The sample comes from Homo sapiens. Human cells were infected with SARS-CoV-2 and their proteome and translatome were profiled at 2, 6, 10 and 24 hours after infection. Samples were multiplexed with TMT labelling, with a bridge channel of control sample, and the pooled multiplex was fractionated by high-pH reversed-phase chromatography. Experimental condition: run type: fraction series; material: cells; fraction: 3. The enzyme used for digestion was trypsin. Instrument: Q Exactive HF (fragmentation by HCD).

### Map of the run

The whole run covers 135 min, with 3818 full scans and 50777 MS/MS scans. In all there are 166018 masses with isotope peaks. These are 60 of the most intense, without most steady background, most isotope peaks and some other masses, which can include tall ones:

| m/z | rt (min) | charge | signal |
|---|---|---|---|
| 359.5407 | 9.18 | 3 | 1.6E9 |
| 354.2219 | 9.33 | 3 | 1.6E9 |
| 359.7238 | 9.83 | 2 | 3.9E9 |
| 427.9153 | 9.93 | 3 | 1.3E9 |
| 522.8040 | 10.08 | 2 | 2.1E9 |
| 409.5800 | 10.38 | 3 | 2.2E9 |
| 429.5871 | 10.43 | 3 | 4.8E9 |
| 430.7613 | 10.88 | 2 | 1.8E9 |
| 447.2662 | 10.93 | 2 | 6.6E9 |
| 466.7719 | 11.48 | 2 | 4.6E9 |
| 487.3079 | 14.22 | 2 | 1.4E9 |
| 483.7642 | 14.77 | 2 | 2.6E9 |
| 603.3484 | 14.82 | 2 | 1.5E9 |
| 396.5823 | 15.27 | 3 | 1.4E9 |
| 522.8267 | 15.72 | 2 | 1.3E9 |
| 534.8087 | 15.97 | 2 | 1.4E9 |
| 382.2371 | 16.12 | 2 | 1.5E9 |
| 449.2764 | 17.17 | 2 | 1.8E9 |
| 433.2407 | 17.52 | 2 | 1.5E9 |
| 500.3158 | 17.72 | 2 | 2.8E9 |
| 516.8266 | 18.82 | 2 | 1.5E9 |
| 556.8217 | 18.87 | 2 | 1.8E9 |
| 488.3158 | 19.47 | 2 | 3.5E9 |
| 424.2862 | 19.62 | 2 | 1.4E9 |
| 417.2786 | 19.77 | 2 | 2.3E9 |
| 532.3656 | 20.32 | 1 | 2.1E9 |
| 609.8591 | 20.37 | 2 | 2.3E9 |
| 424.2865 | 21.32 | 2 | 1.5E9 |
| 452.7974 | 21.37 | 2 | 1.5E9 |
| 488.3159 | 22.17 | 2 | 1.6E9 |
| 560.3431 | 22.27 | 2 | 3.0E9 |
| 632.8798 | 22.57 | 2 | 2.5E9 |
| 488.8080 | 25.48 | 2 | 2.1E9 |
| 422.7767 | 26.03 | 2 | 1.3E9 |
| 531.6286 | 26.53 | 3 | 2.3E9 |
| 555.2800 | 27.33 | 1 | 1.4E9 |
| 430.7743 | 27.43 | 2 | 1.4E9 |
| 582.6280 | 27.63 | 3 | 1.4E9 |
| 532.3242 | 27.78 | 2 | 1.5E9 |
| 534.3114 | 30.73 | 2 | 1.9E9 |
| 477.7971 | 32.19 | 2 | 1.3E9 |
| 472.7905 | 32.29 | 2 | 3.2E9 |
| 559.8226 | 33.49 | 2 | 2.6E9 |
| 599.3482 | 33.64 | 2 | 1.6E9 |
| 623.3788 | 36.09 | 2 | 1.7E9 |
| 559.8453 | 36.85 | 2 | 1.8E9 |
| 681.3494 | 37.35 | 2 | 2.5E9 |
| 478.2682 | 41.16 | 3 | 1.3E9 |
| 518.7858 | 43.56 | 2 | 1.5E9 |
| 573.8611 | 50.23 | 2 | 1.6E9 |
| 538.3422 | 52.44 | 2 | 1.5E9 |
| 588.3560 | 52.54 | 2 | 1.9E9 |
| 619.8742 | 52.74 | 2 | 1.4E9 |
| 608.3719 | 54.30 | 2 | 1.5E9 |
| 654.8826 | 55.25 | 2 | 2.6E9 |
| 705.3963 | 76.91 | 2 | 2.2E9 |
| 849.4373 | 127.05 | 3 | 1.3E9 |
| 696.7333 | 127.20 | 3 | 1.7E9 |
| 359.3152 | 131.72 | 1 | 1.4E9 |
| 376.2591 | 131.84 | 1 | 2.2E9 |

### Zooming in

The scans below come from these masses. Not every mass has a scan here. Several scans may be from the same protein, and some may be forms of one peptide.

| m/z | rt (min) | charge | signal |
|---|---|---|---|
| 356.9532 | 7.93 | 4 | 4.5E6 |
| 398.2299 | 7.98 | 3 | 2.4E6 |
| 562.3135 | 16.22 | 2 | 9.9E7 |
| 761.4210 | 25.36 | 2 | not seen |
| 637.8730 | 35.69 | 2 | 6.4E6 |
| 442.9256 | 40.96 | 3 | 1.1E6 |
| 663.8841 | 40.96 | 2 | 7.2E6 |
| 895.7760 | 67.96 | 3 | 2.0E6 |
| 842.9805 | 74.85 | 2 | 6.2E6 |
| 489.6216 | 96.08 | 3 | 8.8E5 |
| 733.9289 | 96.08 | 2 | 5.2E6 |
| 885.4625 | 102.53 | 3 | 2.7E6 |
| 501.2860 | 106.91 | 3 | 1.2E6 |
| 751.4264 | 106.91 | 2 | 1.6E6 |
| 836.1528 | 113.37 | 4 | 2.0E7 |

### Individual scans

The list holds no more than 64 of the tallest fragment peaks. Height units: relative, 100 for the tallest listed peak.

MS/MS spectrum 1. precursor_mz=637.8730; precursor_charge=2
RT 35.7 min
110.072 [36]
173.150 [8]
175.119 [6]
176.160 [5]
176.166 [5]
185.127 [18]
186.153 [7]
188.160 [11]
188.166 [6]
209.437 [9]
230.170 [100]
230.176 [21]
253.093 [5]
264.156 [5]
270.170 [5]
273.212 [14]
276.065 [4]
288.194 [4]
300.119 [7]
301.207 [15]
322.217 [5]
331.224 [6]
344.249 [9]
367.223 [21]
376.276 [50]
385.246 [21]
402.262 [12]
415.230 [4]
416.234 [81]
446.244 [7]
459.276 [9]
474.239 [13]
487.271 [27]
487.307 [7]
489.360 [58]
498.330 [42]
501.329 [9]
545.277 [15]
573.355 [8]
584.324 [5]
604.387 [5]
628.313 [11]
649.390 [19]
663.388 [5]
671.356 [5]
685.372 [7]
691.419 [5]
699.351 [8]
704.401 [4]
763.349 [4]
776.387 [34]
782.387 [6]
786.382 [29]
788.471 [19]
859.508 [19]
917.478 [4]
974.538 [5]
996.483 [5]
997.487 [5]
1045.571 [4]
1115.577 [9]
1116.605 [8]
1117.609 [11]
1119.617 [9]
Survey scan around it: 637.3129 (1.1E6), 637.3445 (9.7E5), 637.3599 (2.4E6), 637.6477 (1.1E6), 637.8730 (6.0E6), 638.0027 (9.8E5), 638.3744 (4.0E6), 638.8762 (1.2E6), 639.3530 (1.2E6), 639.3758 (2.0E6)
Candidates:
1) (+229.16)-ADAPSDLK(+229.16) (0.99)
From: [F-actin]-monooxygenase MICAL3 (MICAL3, Q7RTP6)
Interpreted peaks:
376.276,y1
489.360,y2
604.387,y3
691.419,y4
788.471,y5
859.508,y6
974.538,y7
301.207,b1
416.234,b2
487.271,b3
584.324,b4
671.356,b5
786.382,b6
273.212,a1
459.276,a3
300.119,internal-PSD
230.170,tag ion

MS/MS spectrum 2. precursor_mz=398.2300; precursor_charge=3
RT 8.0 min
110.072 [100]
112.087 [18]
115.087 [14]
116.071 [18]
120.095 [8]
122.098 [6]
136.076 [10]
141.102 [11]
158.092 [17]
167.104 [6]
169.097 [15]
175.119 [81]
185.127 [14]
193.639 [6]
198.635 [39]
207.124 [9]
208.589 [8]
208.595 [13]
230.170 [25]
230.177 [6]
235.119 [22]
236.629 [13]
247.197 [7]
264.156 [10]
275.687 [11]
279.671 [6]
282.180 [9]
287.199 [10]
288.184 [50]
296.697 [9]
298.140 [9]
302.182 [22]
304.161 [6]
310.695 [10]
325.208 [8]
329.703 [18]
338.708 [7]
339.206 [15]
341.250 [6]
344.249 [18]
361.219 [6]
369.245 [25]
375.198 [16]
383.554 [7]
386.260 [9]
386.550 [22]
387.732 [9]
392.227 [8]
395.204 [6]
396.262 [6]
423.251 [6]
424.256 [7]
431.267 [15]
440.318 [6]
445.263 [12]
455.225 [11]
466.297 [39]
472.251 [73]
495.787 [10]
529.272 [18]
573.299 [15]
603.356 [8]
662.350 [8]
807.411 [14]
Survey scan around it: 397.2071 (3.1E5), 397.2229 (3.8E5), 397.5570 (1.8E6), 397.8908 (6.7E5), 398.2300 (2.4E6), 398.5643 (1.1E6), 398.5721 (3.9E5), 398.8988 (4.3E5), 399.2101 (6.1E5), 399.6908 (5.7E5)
Candidates:
1) (+229.16)-RPHTPAER (0.99)
From: Pleckstrin homology domain-containing family A member 7 (PLEKHA7, Q6IQ23)
Interpreted peaks:
175.119,y1
304.161,y2
375.198,y3
472.251,y4
236.629,y4++
573.299,y5
807.411,y7
193.639,b1++
310.695,b3++
361.219,b4++
445.263,b6++
158.092,y1-NH3
455.225,y4-NH3
395.204,y7-H2O++
466.297,b2-NH3
603.356,b3-NH3
302.182,b3-NH3++
392.227,parent-H2O+++
141.102,internal-PA-CO
169.097,internal-PA
207.124,internal-PH-CO
235.119,internal-PH
298.140,internal-PAE
110.072,Imm-H
112.087,Imm-R-NH3
230.170,tag ion

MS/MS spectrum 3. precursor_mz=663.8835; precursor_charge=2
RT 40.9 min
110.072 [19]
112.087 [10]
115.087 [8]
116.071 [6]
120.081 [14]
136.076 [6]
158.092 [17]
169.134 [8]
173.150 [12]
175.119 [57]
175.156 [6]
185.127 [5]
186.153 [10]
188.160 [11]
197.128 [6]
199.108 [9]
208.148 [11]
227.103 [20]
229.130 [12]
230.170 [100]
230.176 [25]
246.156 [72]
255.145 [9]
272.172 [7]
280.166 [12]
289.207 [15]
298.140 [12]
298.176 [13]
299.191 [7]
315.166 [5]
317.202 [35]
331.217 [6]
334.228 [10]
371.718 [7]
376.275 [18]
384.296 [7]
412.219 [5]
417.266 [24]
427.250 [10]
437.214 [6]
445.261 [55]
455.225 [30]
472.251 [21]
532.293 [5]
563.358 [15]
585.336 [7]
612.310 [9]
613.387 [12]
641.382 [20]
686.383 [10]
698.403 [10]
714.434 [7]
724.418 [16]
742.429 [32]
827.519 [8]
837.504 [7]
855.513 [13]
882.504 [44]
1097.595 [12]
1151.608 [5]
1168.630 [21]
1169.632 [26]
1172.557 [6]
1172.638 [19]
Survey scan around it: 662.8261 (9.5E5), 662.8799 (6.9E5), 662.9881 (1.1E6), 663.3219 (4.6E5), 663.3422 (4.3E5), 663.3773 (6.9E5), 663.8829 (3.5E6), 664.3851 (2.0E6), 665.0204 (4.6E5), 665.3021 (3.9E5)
Candidates:
1) (+229.16)-SQPVTLPEAR (0.99)
From: [F-actin]-monooxygenase MICAL3 (MICAL3, Q7RTP6)
Interpreted peaks:
175.119,y1
246.156,y2
472.251,y4
585.336,y5
686.383,y6
882.504,y8
317.202,b1
445.261,b2
641.382,b4
742.429,b5
855.513,b6
158.092,y1-NH3
229.130,y2-NH3
455.225,y4-NH3
427.250,b2-H2O
724.418,b5-H2O
837.504,b6-H2O
289.207,a1
417.266,a2
613.387,a4
714.434,a5
827.519,a6
169.134,internal-PV-CO
197.128,internal-PV
199.108,internal-PE-CO
227.103,internal-PE
280.166,internal-PVT-H2O
298.140,internal-PEA
298.176,internal-PVT
112.087,Imm-R-NH3
230.170,tag ion

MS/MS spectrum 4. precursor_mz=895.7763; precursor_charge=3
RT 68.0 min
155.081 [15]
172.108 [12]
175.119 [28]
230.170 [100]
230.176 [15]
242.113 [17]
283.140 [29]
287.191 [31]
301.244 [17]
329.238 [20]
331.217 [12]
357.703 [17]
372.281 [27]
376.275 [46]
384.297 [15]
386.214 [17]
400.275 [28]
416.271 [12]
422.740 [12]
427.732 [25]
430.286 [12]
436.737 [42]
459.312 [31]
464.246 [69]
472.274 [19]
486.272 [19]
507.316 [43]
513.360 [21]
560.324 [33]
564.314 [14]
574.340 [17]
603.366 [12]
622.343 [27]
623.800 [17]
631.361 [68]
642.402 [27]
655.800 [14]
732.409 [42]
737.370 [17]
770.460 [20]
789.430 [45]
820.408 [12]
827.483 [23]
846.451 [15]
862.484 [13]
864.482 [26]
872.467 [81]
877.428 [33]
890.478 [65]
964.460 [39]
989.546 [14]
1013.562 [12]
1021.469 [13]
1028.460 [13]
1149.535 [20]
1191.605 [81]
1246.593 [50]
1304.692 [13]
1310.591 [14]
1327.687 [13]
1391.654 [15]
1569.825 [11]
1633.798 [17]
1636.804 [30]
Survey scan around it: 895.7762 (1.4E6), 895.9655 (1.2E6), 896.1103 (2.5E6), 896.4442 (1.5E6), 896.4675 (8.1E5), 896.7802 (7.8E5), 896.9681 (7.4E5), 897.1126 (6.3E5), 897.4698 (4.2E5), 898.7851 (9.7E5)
Candidates:
1) (+229.16)-VSGSATGTVSDLAPGQSGM(+15.99)DDMK(+229.16) (0.99)
From: Pre-mRNA-splicing factor SYF1 (XAB2, Q9HCS7)
Interpreted peaks:
376.275,y1
507.316,y2
622.343,y3
737.370,y4
1028.460,y7
1310.591,y10
655.800,y10++
329.238,b1
416.271,b2
560.324,b4
631.361,b5
732.409,b6
789.430,b7
890.478,b8
989.546,b9
1191.605,b11
1304.692,b12
820.408,y5-CH4SO
877.428,y6-CH4SO
964.460,y7-CH4SO
1149.535,y9-CH4SO
1246.593,y10-CH4SO
623.800,y10-CH4SO++
872.467,b8-H2O
301.244,a1
603.366,a5
862.484,a8
283.140,internal-PGQ
230.170,tag ion

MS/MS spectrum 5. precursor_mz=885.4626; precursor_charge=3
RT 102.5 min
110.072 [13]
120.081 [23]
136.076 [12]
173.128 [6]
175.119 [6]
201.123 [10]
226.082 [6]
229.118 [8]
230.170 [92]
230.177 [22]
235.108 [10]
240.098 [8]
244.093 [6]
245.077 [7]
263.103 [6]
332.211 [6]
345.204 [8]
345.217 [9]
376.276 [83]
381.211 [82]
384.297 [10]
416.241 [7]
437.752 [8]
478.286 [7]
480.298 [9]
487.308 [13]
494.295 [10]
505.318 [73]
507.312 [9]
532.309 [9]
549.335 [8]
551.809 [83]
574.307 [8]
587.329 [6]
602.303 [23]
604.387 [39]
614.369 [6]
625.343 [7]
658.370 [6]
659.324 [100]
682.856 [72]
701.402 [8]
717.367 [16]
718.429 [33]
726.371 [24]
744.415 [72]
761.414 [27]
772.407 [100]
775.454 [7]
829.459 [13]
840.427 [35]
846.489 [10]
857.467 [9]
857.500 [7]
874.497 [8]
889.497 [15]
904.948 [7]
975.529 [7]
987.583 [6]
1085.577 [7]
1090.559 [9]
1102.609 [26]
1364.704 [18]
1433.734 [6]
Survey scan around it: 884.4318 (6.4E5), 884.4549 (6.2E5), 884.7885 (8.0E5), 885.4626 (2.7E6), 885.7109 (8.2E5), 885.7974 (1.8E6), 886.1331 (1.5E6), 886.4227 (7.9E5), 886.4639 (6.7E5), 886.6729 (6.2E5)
Candidates:
1) (+229.16)-YRPDLIDFDSLDEQNVEK(+229.16) (0.99)
From: [F-actin]-monooxygenase MICAL3 (MICAL3, Q7RTP6)
Interpreted peaks:
376.276,y1
505.318,y2
604.387,y3
718.429,y4
846.489,y5
975.529,y6
1090.559,y7
549.335,b2
761.414,b4
381.211,b4++
874.497,b5
437.752,b5++
987.583,b6
494.295,b6++
1102.609,b7
551.809,b7++
625.343,b8++
1364.704,b9
682.856,b9++
726.371,b10++
840.427,b12++
904.948,b13++
487.308,y2-H2O
701.402,y4-NH3
829.459,y5-NH3
532.309,b2-NH3
857.467,b5-NH3
1085.577,b7-NH3
1433.734,b10-H2O
717.367,b10-H2O++
173.128,internal-SL-CO
201.123,internal-SL
229.118,internal-DL
235.108,internal-DF-CO
245.077,internal-DE
263.103,internal-DF
120.081,Imm-F
136.076,Imm-Y
230.170,tag ion

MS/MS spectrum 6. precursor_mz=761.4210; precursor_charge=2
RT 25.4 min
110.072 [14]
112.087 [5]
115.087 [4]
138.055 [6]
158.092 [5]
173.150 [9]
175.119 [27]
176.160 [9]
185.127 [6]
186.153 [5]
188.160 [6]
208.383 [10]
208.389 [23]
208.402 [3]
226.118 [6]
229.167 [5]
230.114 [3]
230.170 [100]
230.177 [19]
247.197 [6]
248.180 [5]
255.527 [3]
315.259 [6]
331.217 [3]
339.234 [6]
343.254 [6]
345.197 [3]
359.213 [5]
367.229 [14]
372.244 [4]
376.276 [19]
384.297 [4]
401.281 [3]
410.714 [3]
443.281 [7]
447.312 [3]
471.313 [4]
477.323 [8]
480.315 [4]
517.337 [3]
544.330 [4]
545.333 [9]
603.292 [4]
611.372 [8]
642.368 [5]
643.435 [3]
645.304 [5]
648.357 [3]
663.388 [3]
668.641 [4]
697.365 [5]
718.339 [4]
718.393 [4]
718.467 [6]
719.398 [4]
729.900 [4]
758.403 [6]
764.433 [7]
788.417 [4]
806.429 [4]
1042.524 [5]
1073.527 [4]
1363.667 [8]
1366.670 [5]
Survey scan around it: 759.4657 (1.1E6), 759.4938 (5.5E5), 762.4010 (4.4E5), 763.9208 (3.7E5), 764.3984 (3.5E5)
Candidates:
1) (+229.16)-HLYDTGETK(+229.16) (0.99)
From: [F-actin]-monooxygenase MICAL3 (MICAL3, Q7RTP6)
Interpreted peaks:
376.276,y1
477.323,y2
663.388,y4
764.433,y5
1042.524,y7
367.229,b1
480.315,b2
758.403,b4
339.234,a1
110.072,Imm-H
230.170,tag ion

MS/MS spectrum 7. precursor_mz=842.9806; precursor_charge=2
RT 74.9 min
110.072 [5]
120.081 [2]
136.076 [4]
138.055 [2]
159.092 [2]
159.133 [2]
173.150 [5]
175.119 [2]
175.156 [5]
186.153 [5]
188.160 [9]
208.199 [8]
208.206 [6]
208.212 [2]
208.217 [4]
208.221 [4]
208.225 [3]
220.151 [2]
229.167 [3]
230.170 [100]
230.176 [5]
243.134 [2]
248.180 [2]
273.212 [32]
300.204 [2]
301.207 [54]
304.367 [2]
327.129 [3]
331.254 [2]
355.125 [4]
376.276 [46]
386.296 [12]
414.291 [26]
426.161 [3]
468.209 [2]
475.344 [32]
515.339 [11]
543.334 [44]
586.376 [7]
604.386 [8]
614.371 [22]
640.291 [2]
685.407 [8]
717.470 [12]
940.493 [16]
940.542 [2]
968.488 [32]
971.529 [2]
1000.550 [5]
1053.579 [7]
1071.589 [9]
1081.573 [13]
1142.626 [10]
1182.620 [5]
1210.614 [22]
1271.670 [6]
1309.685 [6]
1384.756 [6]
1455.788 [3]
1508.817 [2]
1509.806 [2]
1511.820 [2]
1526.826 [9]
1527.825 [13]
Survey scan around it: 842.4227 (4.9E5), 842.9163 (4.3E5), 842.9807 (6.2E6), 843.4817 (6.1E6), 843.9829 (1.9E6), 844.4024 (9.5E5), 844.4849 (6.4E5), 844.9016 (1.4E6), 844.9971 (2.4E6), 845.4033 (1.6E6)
Candidates: no confident match

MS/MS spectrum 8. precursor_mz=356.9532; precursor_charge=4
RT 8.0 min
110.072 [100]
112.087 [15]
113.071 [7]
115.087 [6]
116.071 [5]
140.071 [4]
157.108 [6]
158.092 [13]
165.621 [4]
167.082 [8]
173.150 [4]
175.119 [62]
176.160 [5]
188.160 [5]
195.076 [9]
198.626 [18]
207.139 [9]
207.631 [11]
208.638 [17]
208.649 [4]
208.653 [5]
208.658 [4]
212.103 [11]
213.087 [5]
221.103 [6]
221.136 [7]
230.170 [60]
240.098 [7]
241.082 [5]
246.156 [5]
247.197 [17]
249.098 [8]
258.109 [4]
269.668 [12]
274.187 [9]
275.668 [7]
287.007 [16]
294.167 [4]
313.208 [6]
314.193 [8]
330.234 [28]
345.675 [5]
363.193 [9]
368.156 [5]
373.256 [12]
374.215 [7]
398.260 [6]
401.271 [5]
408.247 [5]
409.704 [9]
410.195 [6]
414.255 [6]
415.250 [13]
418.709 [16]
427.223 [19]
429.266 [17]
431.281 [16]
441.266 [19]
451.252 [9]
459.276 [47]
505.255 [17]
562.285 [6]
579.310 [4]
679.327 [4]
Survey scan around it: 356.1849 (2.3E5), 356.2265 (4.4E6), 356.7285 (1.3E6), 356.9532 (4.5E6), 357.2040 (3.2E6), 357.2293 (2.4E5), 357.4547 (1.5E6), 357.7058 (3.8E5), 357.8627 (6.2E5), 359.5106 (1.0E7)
Candidates:
1) (+229.16)-QTLQEQHRR (0.98)
From: Pleckstrin homology domain-containing family A member 7 (PLEKHA7, Q6IQ23)
Interpreted peaks:
175.119,y1
363.193,y5++
427.223,y6++
459.276,b2
157.108,y1-H2O
158.092,y1-NH3
313.208,y2-H2O
314.193,y2-NH3
451.252,y3-NH3
579.310,y4-NH3
418.709,y6-NH3++
441.266,b2-H2O
330.234,a1
431.281,a2
240.098,internal-QE-H2O
258.109,internal-QE
294.167,internal-HR
110.072,Imm-H
112.087,Imm-R-NH3
230.170,tag ion

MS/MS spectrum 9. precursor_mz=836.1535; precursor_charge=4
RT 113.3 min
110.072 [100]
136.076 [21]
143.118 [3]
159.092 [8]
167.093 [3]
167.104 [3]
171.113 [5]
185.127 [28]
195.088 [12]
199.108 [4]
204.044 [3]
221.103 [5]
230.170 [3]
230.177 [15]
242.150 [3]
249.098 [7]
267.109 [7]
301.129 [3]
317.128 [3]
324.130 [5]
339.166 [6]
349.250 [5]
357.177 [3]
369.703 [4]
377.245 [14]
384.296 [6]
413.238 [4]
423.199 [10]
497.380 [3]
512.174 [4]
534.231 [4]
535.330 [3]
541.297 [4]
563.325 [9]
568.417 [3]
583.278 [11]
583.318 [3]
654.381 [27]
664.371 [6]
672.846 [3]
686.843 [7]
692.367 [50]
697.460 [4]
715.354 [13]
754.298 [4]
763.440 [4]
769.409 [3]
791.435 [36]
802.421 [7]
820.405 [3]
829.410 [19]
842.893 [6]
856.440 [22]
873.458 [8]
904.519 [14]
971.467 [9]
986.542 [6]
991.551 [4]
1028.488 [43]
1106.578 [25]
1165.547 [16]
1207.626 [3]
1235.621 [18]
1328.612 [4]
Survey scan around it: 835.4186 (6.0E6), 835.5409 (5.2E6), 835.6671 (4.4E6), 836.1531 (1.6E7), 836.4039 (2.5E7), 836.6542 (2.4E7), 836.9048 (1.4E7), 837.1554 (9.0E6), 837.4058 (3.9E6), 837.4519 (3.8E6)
Candidates:
1) (+229.16)-FWEVISDEHAIDSAGTYHGDSHLQLER (0.60)
2) something unlisted (0.40)
From: Tubulin beta-8 chain (TUBB8, Q3ZCM7) (or a close relative), if the peptide is right
Interpreted peaks:
377.245,b1
563.325,b2
692.367,b3
791.435,b4
904.519,b5
991.551,b6
1106.578,b7
1235.621,b8
686.843,b9++
349.250,a1
535.330,a2
664.371,a3
763.440,a4
1207.626,a8
167.093,internal-HG-CO
195.088,internal-HG
242.150,internal-LQ
249.098,internal-EH-H2O
267.109,internal-EH
301.129,internal-YH
110.072,Imm-H
136.076,Imm-Y
159.092,Imm-W
230.170,tag ion

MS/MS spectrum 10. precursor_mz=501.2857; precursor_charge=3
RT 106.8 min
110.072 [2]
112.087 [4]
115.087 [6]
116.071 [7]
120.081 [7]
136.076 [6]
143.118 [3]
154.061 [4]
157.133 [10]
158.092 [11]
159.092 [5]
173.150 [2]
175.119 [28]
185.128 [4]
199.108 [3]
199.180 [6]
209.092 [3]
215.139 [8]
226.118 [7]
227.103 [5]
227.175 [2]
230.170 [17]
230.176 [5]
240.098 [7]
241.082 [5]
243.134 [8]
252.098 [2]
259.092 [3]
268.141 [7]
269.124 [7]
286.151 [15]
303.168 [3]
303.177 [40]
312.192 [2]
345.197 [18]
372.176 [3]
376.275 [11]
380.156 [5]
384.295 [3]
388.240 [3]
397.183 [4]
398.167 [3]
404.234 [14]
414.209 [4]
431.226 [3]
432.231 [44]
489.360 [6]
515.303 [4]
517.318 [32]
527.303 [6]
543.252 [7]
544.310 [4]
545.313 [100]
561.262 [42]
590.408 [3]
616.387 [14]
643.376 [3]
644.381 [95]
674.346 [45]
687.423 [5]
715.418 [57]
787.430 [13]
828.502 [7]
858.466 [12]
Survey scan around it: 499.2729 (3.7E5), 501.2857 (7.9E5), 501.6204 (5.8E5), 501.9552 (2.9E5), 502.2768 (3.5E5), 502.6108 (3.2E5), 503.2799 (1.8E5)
Candidates:
1) (+229.16)-DSLVALLEEQR (0.99)
From: [F-actin]-monooxygenase MICAL3 (MICAL3, Q7RTP6)
Interpreted peaks:
175.119,y1
303.177,y2
561.262,y4
674.346,y5
787.430,y6
858.466,y7
345.197,b1
432.231,b2
545.313,b3
644.381,b4
715.418,b5
828.502,b6
158.092,y1-NH3
286.151,y2-NH3
414.209,y3-H2O
543.252,y4-H2O
527.303,b3-H2O
404.234,a2
517.318,a3
616.387,a4
687.423,a5
157.133,internal-AL-CO
185.128,internal-AL
199.180,internal-LL-CO
215.139,internal-LE-CO
227.175,internal-LL
241.082,internal-EE-H2O
243.134,internal-LE
259.092,internal-EE
372.176,internal-LEE
112.087,Imm-R-NH3
230.170,tag ion

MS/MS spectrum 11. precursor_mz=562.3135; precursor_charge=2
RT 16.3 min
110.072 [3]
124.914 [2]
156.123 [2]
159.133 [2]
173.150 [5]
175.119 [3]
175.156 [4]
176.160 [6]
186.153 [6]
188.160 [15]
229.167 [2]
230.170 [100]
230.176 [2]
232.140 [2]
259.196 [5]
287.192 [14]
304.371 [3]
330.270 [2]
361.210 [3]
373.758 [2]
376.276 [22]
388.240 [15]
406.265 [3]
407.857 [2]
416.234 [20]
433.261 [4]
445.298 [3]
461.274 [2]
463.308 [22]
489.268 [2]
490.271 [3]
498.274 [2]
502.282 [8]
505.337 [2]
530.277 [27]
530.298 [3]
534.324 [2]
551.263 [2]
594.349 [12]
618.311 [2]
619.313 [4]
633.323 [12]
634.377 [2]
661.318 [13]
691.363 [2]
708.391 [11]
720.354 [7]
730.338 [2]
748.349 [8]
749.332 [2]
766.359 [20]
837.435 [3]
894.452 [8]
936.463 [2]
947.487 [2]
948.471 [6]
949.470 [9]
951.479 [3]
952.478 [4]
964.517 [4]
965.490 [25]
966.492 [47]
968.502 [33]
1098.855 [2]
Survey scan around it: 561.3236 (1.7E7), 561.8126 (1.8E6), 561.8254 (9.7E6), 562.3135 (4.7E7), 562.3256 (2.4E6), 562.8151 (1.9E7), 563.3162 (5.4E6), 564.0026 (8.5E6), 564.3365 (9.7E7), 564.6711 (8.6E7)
Candidates:
1) (+229.16)-GEAGM(+15.99)GK(+229.16) (0.85)
2) something unlisted (0.15)
From: [F-actin]-monooxygenase MICAL3 (MICAL3, Q7RTP6)
Interpreted peaks:
376.276,y1
708.391,y5
837.435,y6
287.192,b1
416.234,b2
748.349,b6
691.363,y5-NH3
730.338,b6-H2O
259.196,a1
388.240,a2
720.354,a6
230.170,tag ion

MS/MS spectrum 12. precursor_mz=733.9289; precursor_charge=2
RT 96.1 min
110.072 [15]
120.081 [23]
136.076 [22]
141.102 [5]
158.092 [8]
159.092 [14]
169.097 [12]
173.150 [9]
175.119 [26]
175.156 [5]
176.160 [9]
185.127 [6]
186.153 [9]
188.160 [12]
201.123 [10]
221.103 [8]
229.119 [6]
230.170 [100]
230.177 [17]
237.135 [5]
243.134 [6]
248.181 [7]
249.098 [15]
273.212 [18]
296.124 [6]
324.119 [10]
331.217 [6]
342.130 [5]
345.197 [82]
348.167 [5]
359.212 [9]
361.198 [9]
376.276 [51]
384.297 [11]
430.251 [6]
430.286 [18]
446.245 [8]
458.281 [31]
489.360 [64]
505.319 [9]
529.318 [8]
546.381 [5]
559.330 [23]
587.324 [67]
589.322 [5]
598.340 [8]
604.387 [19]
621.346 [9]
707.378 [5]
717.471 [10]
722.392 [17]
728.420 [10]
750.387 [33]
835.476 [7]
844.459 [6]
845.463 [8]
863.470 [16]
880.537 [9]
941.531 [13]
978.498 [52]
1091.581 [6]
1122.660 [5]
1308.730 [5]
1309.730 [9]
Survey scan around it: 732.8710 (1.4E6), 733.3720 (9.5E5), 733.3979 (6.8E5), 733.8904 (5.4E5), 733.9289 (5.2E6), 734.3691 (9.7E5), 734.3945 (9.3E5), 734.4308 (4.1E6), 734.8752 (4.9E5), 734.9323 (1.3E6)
Candidates:
1) (+229.16)-DLEYLDLK(+229.16) (0.99)
From: Pleckstrin homology domain-containing family A member 7 (PLEKHA7, Q6IQ23)
Interpreted peaks:
376.276,y1
489.360,y2
604.387,y3
717.471,y4
880.537,y5
1122.660,y7
345.197,b1
458.281,b2
587.324,b3
750.387,b4
863.470,b5
978.498,b6
1091.581,b7
845.463,b5-H2O
430.286,a2
559.330,a3
722.392,a4
835.476,a5
201.123,internal-LD-CO
229.119,internal-LD
243.134,internal-LE
136.076,Imm-Y
230.170,tag ion

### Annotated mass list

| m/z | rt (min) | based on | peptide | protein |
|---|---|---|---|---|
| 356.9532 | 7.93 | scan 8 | (+229.16)-QTLQEQHRR | PLEKHA7 |
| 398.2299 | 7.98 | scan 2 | (+229.16)-RPHTPAER | PLEKHA7 |
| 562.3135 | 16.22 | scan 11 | (+229.16)-GEAGM(+15.99)GK(+229.16) | MICAL3 |
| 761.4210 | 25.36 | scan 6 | (+229.16)-HLYDTGETK(+229.16) | MICAL3 |
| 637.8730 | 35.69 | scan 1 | (+229.16)-ADAPSDLK(+229.16) | MICAL3 |
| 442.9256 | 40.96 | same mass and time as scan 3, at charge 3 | (+229.16)-SQPVTLPEAR | MICAL3 |
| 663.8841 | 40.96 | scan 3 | (+229.16)-SQPVTLPEAR | MICAL3 |
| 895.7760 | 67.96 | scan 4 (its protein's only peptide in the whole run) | (+229.16)-VSGSATGTVSDLAPGQSGM(+15.99)DDMK(+229.16) | XAB2 (rests on one peptide) |
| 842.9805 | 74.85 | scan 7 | not assigned | - |
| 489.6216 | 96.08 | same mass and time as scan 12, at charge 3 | (+229.16)-DLEYLDLK(+229.16) | PLEKHA7 |
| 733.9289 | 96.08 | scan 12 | (+229.16)-DLEYLDLK(+229.16) | PLEKHA7 |
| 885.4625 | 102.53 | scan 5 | (+229.16)-YRPDLIDFDSLDEQNVEK(+229.16) | MICAL3 |
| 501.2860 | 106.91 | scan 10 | (+229.16)-DSLVALLEEQR | MICAL3 |
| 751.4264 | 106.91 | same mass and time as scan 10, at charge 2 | (+229.16)-DSLVALLEEQR | MICAL3 |
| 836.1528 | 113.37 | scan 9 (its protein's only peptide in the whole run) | (+229.16)-FWEVISDEHAIDSAGTYHGDSHLQLER (uncertain) | TUBB8 (or a close relative), if the peptide is right (rests on one peptide) |

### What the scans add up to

- Scans 1, 3, 5, 6, 10 and 11: 6 peptides of [F-actin]-monooxygenase MICAL3 (MICAL3, Q7RTP6). These scans cover residues 486-494, 560-577, 1210-1217, 1225-1234, 1881-1887 and 1968-1978 of its 2002 residues.
- Scans 2, 8 and 12: 3 peptides of Pleckstrin homology domain-containing family A member 7 (PLEKHA7, Q6IQ23). These scans cover residues 586-593, 662-669 and 790-798 of its 1121 residues.